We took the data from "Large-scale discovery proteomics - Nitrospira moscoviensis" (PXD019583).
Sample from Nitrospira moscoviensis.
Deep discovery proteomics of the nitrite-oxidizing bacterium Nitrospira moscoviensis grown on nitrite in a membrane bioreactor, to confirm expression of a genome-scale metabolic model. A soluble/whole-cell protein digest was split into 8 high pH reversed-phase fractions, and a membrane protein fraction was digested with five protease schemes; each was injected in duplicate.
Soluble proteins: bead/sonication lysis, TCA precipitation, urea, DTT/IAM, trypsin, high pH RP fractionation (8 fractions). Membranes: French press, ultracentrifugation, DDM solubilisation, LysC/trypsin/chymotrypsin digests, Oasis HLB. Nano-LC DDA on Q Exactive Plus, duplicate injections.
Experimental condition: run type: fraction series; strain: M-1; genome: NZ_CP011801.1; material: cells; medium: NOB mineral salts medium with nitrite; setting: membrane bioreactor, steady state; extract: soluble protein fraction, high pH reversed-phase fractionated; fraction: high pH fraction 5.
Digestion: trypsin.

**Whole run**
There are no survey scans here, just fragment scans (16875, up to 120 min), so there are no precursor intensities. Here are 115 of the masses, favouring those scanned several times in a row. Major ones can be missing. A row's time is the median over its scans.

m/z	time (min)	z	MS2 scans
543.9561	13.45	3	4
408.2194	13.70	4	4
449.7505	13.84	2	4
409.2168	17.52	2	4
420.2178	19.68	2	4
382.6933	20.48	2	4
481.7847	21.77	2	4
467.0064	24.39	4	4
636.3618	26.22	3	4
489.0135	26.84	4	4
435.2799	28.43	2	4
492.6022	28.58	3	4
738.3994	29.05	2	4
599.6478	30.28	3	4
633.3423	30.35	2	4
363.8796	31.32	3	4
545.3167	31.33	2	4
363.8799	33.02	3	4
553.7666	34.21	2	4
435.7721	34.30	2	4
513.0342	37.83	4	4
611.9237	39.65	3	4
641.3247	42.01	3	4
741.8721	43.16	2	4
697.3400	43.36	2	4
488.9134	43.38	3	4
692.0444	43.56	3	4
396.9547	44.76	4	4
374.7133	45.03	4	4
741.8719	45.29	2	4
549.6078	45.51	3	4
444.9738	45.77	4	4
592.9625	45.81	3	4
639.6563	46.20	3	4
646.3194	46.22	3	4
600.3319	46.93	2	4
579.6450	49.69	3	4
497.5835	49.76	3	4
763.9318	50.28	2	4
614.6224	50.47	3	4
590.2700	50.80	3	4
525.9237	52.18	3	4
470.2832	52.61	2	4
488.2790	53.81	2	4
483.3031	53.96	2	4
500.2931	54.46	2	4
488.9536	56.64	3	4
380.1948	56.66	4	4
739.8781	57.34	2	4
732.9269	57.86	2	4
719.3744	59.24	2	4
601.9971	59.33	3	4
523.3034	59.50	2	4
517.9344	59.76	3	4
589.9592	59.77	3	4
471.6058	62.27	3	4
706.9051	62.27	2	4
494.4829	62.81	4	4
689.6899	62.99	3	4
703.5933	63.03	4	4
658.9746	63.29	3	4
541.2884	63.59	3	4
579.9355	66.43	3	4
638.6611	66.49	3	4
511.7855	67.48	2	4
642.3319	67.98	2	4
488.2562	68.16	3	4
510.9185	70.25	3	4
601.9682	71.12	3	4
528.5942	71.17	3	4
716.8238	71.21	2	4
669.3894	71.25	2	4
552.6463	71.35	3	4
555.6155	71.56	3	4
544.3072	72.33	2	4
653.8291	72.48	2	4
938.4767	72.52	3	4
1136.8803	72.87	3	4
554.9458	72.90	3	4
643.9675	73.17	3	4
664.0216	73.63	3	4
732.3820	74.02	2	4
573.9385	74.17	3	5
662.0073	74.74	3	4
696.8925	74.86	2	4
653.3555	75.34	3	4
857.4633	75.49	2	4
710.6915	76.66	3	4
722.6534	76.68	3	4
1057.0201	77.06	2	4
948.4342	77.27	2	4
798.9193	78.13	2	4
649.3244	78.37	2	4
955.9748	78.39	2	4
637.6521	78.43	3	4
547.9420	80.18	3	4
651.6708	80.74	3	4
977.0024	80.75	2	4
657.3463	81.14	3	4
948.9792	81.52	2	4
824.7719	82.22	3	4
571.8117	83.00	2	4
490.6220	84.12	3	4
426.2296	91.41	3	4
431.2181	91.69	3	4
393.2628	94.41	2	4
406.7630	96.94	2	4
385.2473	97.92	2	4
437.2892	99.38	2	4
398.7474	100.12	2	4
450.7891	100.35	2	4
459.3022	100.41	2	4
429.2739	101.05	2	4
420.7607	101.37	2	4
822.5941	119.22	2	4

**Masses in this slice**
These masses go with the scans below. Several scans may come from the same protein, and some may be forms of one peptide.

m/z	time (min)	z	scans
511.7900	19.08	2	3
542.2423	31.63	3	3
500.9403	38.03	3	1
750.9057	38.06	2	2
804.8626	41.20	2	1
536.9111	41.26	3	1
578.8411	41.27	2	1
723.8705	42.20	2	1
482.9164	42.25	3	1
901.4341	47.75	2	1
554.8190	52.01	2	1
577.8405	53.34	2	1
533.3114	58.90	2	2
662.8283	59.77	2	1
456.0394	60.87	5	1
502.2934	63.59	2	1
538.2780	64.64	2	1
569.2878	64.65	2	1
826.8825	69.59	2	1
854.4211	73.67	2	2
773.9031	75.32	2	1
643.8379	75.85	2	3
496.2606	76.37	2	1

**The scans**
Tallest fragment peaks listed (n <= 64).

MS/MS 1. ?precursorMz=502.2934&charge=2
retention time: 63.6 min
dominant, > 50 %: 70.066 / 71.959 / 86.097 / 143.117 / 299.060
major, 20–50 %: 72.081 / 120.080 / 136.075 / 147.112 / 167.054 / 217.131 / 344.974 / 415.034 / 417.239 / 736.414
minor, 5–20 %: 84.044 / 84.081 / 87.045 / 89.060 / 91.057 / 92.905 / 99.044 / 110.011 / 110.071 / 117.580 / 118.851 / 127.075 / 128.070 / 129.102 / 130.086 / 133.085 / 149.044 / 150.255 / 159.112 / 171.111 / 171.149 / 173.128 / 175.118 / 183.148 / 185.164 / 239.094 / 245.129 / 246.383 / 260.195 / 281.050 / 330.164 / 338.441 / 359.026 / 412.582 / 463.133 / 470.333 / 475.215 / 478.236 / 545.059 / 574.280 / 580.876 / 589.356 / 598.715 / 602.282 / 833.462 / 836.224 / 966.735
ID: GIPFTEVLK
Assignment confidence: 99%
Protein: Uncharacterized protein (NITMOv2_1737, A0A0K2GC16)
Fragment matches: 70.066 imm. P, 86.097 imm. L/I, 143.117 a(2), 72.081 imm. V, 417.239 y(7)²⁺, 147.112 y(1), 120.080 imm. F, 736.414 y(6), 129.102 y(1)-H2O, 130.086 y(1)-NH3, 589.356 y(5), 475.215 internal-PFTE, 84.081 imm. K-NH3, 833.462 y(7), 330.164 internal-TEV, 84.044 imm. E-H2O, 574.280 internal-PFTEV, 171.111 b(2), 260.195 y(2)

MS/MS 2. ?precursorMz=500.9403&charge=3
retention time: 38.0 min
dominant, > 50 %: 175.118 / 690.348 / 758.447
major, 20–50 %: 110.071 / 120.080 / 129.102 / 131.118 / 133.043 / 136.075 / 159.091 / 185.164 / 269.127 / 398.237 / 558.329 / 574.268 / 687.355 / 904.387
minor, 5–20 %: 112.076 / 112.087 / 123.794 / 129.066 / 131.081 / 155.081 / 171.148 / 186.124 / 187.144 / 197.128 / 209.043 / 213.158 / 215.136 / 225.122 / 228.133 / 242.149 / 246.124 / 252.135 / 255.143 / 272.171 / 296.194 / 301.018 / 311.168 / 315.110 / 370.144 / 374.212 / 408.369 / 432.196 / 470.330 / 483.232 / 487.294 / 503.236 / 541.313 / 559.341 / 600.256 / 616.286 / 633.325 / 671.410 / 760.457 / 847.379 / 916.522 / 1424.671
ID: ITVVGAGNVGGTTAQR
Assignment confidence: 90%
Protein: Malate dehydrogenase (mdh, A0A0K2GHM5)
Fragment matches: 690.348 y(7), 175.118 y(1), 187.144 a(2), 112.087 imm. R-NH3, 197.128 b(2)-H2O, 374.212 y(3), 633.325 y(6), 296.194 b(3)-H2O, 215.136 b(2)

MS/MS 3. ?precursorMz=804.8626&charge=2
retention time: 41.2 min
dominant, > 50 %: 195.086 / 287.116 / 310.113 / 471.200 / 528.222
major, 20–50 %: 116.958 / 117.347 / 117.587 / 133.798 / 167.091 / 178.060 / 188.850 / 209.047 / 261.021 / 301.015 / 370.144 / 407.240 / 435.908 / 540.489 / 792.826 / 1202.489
ID: LVGHDGMGGSGLGPSHM
Assignment confidence: 90%
Protein: MoaD/ThiS family protein (NITMOv2_4344, A0A0K2GIE7)
Fragment matches: 528.222 y(5), 287.116 y(2), 471.200 y(4), 310.113 internal-GHD, 1202.489 y(13), 407.240 b(4)

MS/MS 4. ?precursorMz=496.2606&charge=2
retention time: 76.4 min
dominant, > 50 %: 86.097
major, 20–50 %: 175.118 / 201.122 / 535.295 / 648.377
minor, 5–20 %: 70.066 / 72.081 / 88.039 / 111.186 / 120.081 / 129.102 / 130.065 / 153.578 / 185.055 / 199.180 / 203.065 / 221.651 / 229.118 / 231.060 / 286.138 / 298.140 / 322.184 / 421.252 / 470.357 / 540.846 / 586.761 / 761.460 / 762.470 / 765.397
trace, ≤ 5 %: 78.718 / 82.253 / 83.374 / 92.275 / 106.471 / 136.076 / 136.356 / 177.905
ID: DDLLNVFR
Assignment confidence: 99%
Protein: Putative Phosphatidylinositol alpha-mannosyltransferase (NITMOv2_3525, A0A0K2GH39)
Fragment matches: 86.097 imm. L/I, 201.122 internal-DL-CO, 535.295 y(4), 648.377 y(5), 175.118 y(1), 72.081 imm. V, 231.060 b(2), 120.081 imm. F, 421.252 y(3), 88.039 a(1), 229.118 internal-DL, 203.065 a(2), 761.460 y(6), 322.184 y(2)

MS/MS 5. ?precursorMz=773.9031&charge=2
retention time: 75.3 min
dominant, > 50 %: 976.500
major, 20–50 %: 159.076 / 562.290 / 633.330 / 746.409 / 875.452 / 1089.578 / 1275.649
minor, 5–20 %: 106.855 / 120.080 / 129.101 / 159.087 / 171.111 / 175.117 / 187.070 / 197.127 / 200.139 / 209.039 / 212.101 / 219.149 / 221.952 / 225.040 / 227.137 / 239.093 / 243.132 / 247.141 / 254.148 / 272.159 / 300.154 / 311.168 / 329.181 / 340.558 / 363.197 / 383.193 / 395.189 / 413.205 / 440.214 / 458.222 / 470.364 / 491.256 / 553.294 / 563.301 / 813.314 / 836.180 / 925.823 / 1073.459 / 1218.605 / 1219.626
ID: TGLGELTELAAQSTR
Assignment confidence: 99%
Protein: Uncharacterized protein (NITMOv2_3602, A0A0K2GGN5)
Fragment matches: 976.500 y(9), 1089.578 y(10), 633.330 y(6), 1275.649 y(12), 746.409 y(7), 875.452 y(8), 159.076 b(2), 562.290 y(5), 300.154 internal-LGE, 458.222 b(5), 175.117 y(1), 440.214 b(5)-H2O, 187.070 internal-GE, 272.159 b(3), 329.181 b(4), 171.111 internal-GL, 491.256 y(4), 363.197 y(3), 254.148 b(3)-H2O, 553.294 b(6)-H2O, 243.132 internal-EL, 311.168 b(4)-H2O

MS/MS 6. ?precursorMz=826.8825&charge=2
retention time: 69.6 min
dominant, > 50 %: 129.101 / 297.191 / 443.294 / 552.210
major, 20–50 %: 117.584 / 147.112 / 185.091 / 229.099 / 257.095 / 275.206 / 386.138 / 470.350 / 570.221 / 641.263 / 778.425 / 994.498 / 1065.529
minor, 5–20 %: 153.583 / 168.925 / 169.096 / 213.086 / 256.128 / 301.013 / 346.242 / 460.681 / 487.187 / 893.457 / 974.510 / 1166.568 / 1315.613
ID: C[Pyro-carbamidomethyl]LETTATDGFMPAKK
Assignment confidence: 75%
Protein: Uncharacterized protein (NITMOv2_0793, A0A0K2G8E1), if the peptide is right
Fragment matches: 443.294 y(4), 129.101 y(1)-H2O, 297.191 internal-PAK, 386.138 b(3), 570.221 b(5)-H2O, 229.099 a(2), 1065.529 y(10), 994.498 y(9), 778.425 y(7), 257.095 b(2), 275.206 y(2), 641.263 b(6)-H2O, 147.112 y(1), 487.187 b(4), 1166.568 y(11), 893.457 y(8), 346.242 y(3), 169.096 internal-PA

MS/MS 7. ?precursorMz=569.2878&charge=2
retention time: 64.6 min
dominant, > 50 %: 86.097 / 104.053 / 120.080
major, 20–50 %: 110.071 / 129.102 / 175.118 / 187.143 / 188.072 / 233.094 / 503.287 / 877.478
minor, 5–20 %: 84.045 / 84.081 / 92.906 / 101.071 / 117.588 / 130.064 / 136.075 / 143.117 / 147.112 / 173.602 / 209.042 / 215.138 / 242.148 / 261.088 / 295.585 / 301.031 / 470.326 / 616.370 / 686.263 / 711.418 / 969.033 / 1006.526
ID: MEGGFLGALSR
Assignment confidence: 99%
Protein: TIGR00266 family protein (NITMOv2_4561, A0A0K2GJ25)
Fragment matches: 86.097 imm. L/I, 104.053 imm. M, 120.080 imm. F, 233.094 a(2), 877.478 y(9), 503.287 y(5), 175.118 y(1), 616.370 y(6), 261.088 b(2), 1006.526 y(10), 242.148 internal-LGA, 84.045 imm. E-H2O

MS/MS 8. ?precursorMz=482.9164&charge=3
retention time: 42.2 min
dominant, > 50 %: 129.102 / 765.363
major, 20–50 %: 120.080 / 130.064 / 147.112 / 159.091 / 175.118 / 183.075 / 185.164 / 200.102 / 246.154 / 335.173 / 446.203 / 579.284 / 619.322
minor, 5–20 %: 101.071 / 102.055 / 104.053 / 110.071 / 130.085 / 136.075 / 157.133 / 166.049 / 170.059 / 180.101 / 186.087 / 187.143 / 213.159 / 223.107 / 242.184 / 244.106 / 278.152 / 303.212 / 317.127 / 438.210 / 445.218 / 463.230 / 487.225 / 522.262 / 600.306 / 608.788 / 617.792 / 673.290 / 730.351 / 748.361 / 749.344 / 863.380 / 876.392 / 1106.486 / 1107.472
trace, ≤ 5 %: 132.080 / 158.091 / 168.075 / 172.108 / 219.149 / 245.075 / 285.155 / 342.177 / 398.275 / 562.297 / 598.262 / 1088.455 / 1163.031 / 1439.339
ID: VIKGWDEGVQGMK
Assignment confidence: 99%
Protein: Peptidyl-prolyl cis-trans isomerase (fbp, A0A0K2G7T4)
Fragment matches: 129.102 y(1)-H2O, 185.164 a(2), 147.112 y(1), 446.203 y(4)-NH3, 619.322 y(6), 159.091 imm. W, 335.173 y(3), 1106.486 y(10), 463.230 y(4), 130.085 y(1)-NH3, 748.361 y(7), 487.225 internal-KGWD, 617.792 y(11)²⁺, 445.218 y(4)-H2O, 102.055 imm. E, 213.159 b(2), 101.071 imm. Q, 278.152 y(2), 104.053 imm. M, 863.380 y(8), 317.127 internal-QGM, 608.788 y(11)-H2O²⁺, 730.351 y(7)-H2O, 562.297 y(5), 398.275 b(4), 285.155 internal-GVQ, 342.177 internal-GVQG

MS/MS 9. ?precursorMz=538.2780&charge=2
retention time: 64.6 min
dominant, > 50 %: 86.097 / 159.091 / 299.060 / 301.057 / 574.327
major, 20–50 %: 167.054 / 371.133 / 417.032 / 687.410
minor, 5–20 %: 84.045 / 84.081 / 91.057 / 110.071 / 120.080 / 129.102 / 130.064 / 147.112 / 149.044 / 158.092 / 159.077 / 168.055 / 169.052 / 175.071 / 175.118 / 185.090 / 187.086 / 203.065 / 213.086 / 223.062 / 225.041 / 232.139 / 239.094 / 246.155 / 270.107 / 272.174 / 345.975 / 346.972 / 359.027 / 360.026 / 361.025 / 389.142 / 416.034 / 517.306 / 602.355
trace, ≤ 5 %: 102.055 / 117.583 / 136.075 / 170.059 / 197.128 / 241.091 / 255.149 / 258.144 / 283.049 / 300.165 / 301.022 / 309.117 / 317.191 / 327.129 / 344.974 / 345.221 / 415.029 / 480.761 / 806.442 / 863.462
ID: DSWIGSLAAR
Assignment confidence: 99%
Protein: Putative Phosphatidylinositol alpha-mannosyltransferase (NITMOv2_3525, A0A0K2GH39)
Fragment matches: 159.091 imm. W, 574.327 y(6), 86.097 imm. L/I, 687.410 y(7), 371.133 b(3)-H2O, 175.118 y(1), 517.306 y(5), 175.071 a(2), 203.065 b(2), 389.142 b(3), 158.092 y(1)-NH3, 246.155 y(2), 300.165 y(3)-NH3, 258.144 internal-IGS, 317.191 y(3), 480.761 y(9)²⁺

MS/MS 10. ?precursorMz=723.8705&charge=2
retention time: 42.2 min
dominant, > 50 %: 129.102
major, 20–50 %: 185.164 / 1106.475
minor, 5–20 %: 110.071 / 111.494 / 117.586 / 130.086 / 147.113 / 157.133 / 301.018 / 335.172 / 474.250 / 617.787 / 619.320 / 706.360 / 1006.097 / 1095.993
Same neutral mass as scan 8, at another charge and at about the same time. Shared peaks include scan 8's y(1), y(3), y(6), y(10) and y(11)²⁺.
ID: VIKGWDEGVQGMK
Assignment confidence: 90%
Protein: Peptidyl-prolyl cis-trans isomerase (fbp, A0A0K2G7T4)
Fragment matches: 129.102 y(1)-H2O, 185.164 a(2), 1106.475 y(10), 617.787 y(11)²⁺, 130.086 y(1)-NH3, 335.172 y(3), 147.113 y(1), 619.320 y(6)

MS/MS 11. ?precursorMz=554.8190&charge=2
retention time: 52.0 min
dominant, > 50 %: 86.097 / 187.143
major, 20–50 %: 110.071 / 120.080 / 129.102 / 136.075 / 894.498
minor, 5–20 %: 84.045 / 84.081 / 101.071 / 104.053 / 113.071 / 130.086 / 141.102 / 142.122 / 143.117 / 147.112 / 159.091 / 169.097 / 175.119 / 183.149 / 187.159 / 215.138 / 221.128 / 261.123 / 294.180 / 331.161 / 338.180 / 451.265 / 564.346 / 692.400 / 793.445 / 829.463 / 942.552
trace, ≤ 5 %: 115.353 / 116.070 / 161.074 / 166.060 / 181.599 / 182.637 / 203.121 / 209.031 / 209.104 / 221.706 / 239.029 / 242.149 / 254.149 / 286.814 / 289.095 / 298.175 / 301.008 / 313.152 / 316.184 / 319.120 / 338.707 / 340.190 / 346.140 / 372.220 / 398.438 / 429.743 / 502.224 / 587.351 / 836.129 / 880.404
ID: TLTTQLLYR
Assignment confidence: 99%
Protein: Putative Phosphatidylinositol alpha-mannosyltransferase (NITMOv2_3525, A0A0K2GH39)
Fragment matches: 187.143 a(2), 86.097 imm. L/I, 894.498 y(7), 136.075 imm. Y, 215.138 b(2), 101.071 imm. Q, 175.119 y(1), 564.346 y(4), 84.045 imm. Q-NH3, 793.445 y(6), 692.400 y(5), 451.265 y(3), 338.180 y(2), 331.161 internal-TTQ, 298.175 b(3)-H2O, 316.184 b(3), 242.149 internal-QL

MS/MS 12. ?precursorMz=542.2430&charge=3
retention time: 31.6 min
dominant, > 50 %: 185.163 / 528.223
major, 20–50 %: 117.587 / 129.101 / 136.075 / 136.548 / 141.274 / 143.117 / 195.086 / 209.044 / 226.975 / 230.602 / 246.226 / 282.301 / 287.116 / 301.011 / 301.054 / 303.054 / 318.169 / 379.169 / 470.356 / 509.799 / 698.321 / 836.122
ID: LVGHDGM[Oxidation]GGSGLGPSHM
Assignment confidence: 60%
Protein: MoaD/ThiS family protein (NITMOv2_4344, A0A0K2GIE7), if the peptide is right
Fragment matches: 528.223 y(5), 185.163 a(2), 287.116 y(2), 379.169 internal-GPSH, 698.321 y(7)

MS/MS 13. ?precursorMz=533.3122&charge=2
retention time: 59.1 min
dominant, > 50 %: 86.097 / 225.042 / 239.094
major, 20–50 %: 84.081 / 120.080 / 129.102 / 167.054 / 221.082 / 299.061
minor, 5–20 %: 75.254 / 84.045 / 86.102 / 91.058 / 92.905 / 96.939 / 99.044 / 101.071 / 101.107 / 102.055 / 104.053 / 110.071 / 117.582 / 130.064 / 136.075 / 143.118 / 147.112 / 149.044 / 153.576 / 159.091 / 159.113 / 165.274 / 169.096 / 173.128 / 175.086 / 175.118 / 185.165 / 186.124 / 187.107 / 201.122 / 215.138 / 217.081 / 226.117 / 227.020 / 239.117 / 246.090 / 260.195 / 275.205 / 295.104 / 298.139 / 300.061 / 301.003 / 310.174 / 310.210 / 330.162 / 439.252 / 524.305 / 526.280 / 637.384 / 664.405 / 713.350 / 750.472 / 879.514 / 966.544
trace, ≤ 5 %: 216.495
ID: VSELLTLYK
Assignment confidence: 99%
Protein: Biopolymer transport protein exbB (exbB, A0A0K2G8P5)
Fragment matches: 86.097 imm. L/I, 129.102 y(1)-H2O, 84.081 imm. K-NH3, 159.113 a(2), 136.075 imm. Y, 147.112 y(1), 310.174 y(2), 187.107 b(2), 102.055 imm. E, 330.162 internal-SEL, 524.305 y(4), 84.045 imm. E-H2O, 169.096 b(2)-H2O, 966.544 y(8), 637.384 y(5), 298.139 b(3)-H2O, 879.514 y(7), 750.472 y(6), 101.107 imm. K

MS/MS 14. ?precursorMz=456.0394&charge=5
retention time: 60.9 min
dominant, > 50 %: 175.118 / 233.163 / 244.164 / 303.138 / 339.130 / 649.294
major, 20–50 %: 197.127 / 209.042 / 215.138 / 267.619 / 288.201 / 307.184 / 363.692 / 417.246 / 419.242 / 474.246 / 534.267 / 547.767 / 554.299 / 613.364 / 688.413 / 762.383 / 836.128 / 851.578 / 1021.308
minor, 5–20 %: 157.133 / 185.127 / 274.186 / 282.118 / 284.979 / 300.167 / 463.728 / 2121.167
ID: SGHYDLRPPATLIETAHELR
Assignment confidence: 90%
Protein: 3-oxoacyl-[acyl-carrier-protein] synthase 2 (fabF, A0A0K2G7X6)
Fragment matches: 175.118 y(1), 288.201 y(2), 363.692 y(6)²⁺, 554.299 y(4), 547.767 b(10)²⁺, 417.246 y(3), 463.728 b(8)²⁺, 282.118 b(3)

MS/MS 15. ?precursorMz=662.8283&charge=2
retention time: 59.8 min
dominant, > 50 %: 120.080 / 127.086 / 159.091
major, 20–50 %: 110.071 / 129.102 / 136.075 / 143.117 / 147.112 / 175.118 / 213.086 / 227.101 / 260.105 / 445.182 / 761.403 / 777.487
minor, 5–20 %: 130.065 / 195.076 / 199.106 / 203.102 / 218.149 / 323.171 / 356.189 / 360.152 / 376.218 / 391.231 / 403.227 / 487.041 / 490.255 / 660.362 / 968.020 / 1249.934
ID: ETFWTGINAASK
Assignment confidence: 90%
Protein: LPS-assembly protein LptD (NITMOv2_1443, A0A0K2GA99)
Fragment matches: 120.080 imm. F, 159.091 imm. W, 129.102 y(1)-H2O, 213.086 b(2)-H2O, 761.403 y(8), 147.112 y(1), 660.362 y(7), 360.152 b(3)-H2O, 490.255 y(5), 203.102 a(2), 376.218 y(4), 356.189 internal-GINA

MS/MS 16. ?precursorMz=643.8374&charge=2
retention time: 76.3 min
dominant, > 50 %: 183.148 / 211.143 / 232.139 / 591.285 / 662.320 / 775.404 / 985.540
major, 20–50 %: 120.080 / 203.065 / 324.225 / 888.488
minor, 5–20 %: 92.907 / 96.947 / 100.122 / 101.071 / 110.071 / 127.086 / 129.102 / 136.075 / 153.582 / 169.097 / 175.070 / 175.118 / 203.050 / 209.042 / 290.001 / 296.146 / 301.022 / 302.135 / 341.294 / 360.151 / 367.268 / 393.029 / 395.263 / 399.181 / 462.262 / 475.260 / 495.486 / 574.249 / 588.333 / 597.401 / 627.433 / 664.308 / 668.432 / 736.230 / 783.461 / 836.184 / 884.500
ID: SDVPLLAPFDGR
Assignment confidence: 99%
Protein: Putative Cation efflux system protein CzcB (NITMOv2_3909, A0A0K2GH59)
Fragment matches: 183.148 internal-PL-CO, 591.285 y(5), 211.143 internal-PL, 775.404 y(7), 232.139 y(2), 662.320 y(6), 985.540 y(9), 203.065 b(2), 324.225 internal-PLL, 888.488 y(8), 120.080 imm. F, 175.118 y(1), 395.263 internal-PLLA, 175.070 a(2), 302.135 b(3), 360.151 internal-PFD, 399.181 b(4), 169.097 internal-AP

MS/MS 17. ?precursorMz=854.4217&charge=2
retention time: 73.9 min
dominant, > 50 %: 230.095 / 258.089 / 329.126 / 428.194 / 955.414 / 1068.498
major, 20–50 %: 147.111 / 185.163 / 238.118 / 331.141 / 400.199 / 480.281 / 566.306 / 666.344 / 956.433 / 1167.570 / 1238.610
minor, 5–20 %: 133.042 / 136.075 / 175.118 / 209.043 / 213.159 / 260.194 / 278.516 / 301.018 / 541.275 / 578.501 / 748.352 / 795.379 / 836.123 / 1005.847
ID: VLPC[Carbamidomethyl]AVLC[Carbamidomethyl]EGEYGLK
Assignment confidence: 99%
Protein: Malate dehydrogenase (mdh, A0A0K2GHM5)
Fragment matches: 258.089 internal-PC[Carbamidomethyl], 329.126 internal-PC[Carbamidomethyl]A, 1068.498 y(9), 230.095 internal-PC[Carbamidomethyl]-CO, 955.414 y(8), 428.194 internal-PC[Carbamidomethyl]AV, 1238.610 y(11), 185.163 a(2), 1167.570 y(10), 147.111 y(1), 480.281 y(4), 666.344 y(6), 331.141 internal-C[Carbamidomethyl]AV, 136.075 imm. Y, 795.379 y(7), 260.194 y(2), 541.275 b(5), 748.352 y(13)²⁺, 133.042 imm. C(cam), 213.159 b(2)

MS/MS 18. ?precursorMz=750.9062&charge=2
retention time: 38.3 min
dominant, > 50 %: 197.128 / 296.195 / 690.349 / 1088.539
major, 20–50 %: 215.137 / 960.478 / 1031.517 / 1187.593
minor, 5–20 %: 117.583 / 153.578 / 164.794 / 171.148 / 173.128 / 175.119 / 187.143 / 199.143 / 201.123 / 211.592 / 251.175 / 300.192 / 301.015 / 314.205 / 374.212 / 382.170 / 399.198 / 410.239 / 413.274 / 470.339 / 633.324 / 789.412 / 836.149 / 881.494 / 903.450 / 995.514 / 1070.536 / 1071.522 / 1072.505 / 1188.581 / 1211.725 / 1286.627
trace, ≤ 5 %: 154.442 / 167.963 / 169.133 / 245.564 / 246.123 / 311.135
Same neutral mass as scan 2, in a different charge state and at about the same time. The peaks in common include scan 2's b(2), y(1), y(3), y(6) and y(7).
ID: ITVVGAGNVGGTTAQR
Assignment confidence: 99%
Protein: Malate dehydrogenase (mdh, A0A0K2GHM5)
Fragment matches: 1088.539 y(12), 690.349 y(7), 296.195 b(3)-H2O, 197.128 b(2)-H2O, 960.478 y(10), 1187.593 y(13), 215.137 b(2), 1031.517 y(11), 175.119 y(1), 903.450 y(9), 171.148 internal-VV-CO, 314.205 b(3), 187.143 a(2), 789.412 y(8), 633.324 y(6), 173.128 internal-TV-CO, 300.192 internal-TVV, 374.212 y(3), 201.123 internal-TV, 413.274 b(4), 1071.522 y(12)-NH3, 1070.536 y(12)-H2O, 199.143 internal-VV

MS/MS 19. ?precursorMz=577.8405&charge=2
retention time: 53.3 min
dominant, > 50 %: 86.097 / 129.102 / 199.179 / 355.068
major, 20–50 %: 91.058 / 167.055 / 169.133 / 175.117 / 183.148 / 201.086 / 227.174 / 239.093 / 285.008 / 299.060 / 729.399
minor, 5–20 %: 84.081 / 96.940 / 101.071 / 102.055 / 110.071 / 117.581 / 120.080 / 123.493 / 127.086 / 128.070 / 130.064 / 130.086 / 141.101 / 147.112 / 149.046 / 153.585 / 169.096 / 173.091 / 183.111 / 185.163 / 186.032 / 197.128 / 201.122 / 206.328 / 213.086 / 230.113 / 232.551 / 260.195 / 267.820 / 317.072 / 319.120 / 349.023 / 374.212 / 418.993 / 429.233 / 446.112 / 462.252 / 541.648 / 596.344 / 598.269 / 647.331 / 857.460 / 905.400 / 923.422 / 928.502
ID: LIAPINASDLK
Assignment confidence: 99%
Protein: Uncharacterized protein (NITMOv2_4623, A0A0K2GJG6)
Fragment matches: 86.097 imm. L/I, 199.179 a(2), 129.102 y(1)-H2O, 227.174 b(2), 857.460 y(8), 647.331 y(6), 147.112 y(1), 130.086 y(1)-NH3, 84.081 imm. K-NH3, 260.195 y(2), 928.502 y(9), 429.233 y(8)²⁺, 462.252 y(4)

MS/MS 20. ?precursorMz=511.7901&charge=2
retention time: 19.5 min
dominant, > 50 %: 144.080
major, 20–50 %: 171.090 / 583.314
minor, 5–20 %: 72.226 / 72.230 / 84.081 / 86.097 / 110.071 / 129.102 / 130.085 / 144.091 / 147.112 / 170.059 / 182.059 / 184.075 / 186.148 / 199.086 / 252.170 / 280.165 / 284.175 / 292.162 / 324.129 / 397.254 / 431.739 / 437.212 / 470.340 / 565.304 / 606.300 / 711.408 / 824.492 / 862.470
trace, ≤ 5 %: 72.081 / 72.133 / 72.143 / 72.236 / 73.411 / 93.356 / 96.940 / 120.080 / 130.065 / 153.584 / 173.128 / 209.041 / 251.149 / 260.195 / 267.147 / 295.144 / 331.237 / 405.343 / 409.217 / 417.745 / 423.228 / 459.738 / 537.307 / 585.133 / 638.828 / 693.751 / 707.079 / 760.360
ID: none found

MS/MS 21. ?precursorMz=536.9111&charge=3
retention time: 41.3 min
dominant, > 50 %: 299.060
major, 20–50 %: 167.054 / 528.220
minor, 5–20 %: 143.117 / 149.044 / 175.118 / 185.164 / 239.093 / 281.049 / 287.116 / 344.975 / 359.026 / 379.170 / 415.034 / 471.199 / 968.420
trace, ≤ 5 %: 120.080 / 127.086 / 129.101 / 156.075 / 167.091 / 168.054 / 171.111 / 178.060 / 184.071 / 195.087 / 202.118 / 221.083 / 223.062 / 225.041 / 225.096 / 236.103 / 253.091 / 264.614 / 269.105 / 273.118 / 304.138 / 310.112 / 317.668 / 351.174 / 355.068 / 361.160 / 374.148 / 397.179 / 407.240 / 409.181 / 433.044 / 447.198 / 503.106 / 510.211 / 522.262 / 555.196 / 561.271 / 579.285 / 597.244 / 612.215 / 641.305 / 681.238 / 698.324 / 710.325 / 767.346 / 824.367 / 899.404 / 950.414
Same neutral mass as scan 3, at another charge and at about the same time. The peaks in common include that scan's b(4), y(2), y(4) and y(5).
ID: LVGHDGMGGSGLGPSHM
Assignment confidence: 99%
Protein: MoaD/ThiS family protein (NITMOv2_4344, A0A0K2GIE7)
Fragment matches: 528.220 y(5), 287.116 y(2), 185.164 a(2), 471.199 y(4), 968.420 b(11), 379.170 internal-GPSH, 374.148 y(3), 236.103 y(4)²⁺, 698.324 y(7), 950.414 b(11)-H2O, 641.305 y(6), 310.112 internal-GHD, 510.211 y(5)-H2O, 579.285 b(6), 824.367 b(9), 767.346 b(8), 264.614 y(5)²⁺, 269.105 y(2)-H2O, 710.325 b(7), 447.198 b(10)-H2O²⁺, 899.404 y(10), 407.240 b(4), 409.181 internal-VGHD, 522.262 b(5), 561.271 b(6)-H2O

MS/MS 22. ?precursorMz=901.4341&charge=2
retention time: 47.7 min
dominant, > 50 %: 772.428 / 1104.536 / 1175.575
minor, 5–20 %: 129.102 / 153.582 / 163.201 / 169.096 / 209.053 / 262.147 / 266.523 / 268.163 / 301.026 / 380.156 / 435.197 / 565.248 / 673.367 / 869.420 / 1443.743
ID: MGNGPAVAPMNSAQTLSR
Assignment confidence: 60%
Protein: Transcriptional regulator, AraC family (NITMOv2_1714, A0A0K2GB84), if the peptide is right
Fragment matches: 1104.536 y(10), 1175.575 y(11), 268.163 internal-PAV, 262.147 y(2), 169.096 internal-PA

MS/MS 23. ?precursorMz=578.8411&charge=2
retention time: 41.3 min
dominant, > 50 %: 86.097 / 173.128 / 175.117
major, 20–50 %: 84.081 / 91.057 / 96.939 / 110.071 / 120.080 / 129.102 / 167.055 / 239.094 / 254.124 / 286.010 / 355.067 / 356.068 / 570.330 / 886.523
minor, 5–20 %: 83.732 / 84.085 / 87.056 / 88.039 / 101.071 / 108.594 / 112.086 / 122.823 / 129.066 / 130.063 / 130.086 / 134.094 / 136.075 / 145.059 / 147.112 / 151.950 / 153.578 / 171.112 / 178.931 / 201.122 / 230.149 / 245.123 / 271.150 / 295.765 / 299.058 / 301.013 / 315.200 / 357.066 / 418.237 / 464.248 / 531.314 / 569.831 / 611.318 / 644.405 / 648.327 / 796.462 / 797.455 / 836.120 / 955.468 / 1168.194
ID: NRLELLGVSR
Assignment confidence: 99%
Protein: Putative Cation efflux system protein CzcB (NITMOv2_3909, A0A0K2GH59)
Fragment matches: 86.097 imm. L/I, 175.117 y(1), 570.330 prec-NH3²⁺, 886.523 y(8), 254.124 b(2)-NH3, 796.462 b(7), 644.405 y(6), 418.237 y(4), 569.831 prec-H2O²⁺, 271.150 b(2), 87.056 a(1), 112.086 imm. R-NH3, 245.123 y(2)-NH3

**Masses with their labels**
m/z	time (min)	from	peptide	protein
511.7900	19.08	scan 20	not assigned	-
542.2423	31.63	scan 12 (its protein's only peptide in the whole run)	LVGHDGM[Oxidation]GGSGLGPSHM (uncertain)	MoaD/ThiS family protein (A0A0K2GIE7), if the peptide is right (rests on one peptide)
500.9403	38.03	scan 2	ITVVGAGNVGGTTAQR	mdh
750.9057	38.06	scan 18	ITVVGAGNVGGTTAQR	mdh
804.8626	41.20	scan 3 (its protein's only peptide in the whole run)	LVGHDGMGGSGLGPSHM	MoaD/ThiS family protein (A0A0K2GIE7) (rests on one peptide)
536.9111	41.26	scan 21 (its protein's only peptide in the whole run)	LVGHDGMGGSGLGPSHM	MoaD/ThiS family protein (A0A0K2GIE7) (rests on one peptide)
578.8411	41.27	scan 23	NRLELLGVSR	Putative Cation efflux system protein CzcB (A0A0K2GH59)
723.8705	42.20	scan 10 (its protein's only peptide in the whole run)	VIKGWDEGVQGMK	fbp (rests on one peptide)
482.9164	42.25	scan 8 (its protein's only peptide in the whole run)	VIKGWDEGVQGMK	fbp (rests on one peptide)
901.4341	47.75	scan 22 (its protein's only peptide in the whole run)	MGNGPAVAPMNSAQTLSR (uncertain)	Transcriptional regulator, AraC family (A0A0K2GB84), if the peptide is right (rests on one peptide)
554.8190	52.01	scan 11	TLTTQLLYR	Putative Phosphatidylinositol alpha-mannosyltransferase (A0A0K2GH39)
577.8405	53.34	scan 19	LIAPINASDLK	Uncharacterized protein (A0A0K2GJG6)
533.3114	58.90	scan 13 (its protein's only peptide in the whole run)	VSELLTLYK	exbB (rests on one peptide)
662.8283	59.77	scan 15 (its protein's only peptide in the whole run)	ETFWTGINAASK	LPS-assembly protein LptD (A0A0K2GA99) (rests on one peptide)
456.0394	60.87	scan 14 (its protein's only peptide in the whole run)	SGHYDLRPPATLIETAHELR	fabF (rests on one peptide)
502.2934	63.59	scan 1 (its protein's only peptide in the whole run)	GIPFTEVLK	Uncharacterized protein (A0A0K2GC16) (rests on one peptide)
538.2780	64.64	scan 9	DSWIGSLAAR	Putative Phosphatidylinositol alpha-mannosyltransferase (A0A0K2GH39)
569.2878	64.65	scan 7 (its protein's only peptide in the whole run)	MEGGFLGALSR	TIGR00266 family protein (A0A0K2GJ25) (rests on one peptide)
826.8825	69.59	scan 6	C[Pyro-carbamidomethyl]LETTATDGFMPAKK (uncertain)	Uncharacterized protein (A0A0K2G8E1), if the peptide is right
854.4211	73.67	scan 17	VLPC[Carbamidomethyl]AVLC[Carbamidomethyl]EGEYGLK	mdh
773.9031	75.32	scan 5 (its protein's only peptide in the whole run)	TGLGELTELAAQSTR	Uncharacterized protein (A0A0K2GGN5) (rests on one peptide)
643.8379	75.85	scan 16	SDVPLLAPFDGR	Putative Cation efflux system protein CzcB (A0A0K2GH59)
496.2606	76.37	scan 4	DDLLNVFR	Putative Phosphatidylinositol alpha-mannosyltransferase (A0A0K2GH39)

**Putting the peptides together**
- Scans 2, 17 and 18: 2 peptides of Malate dehydrogenase (mdh, A0A0K2GHM5). These scans cover residues 6-21 and 248-262 of its 312 residues.
- Scans 4, 9 and 11: 3 peptides of Putative Phosphatidylinositol alpha-mannosyltransferase (NITMOv2_3525, A0A0K2GH39). These scans cover residues 90-99, 120-128 and 254-261 of its 371 residues.
- Scans 16 and 23: 2 peptides of Putative Cation efflux system protein CzcB (NITMOv2_3909, A0A0K2GH59). These scans cover residues 184-193 and 207-218 of its 400 residues.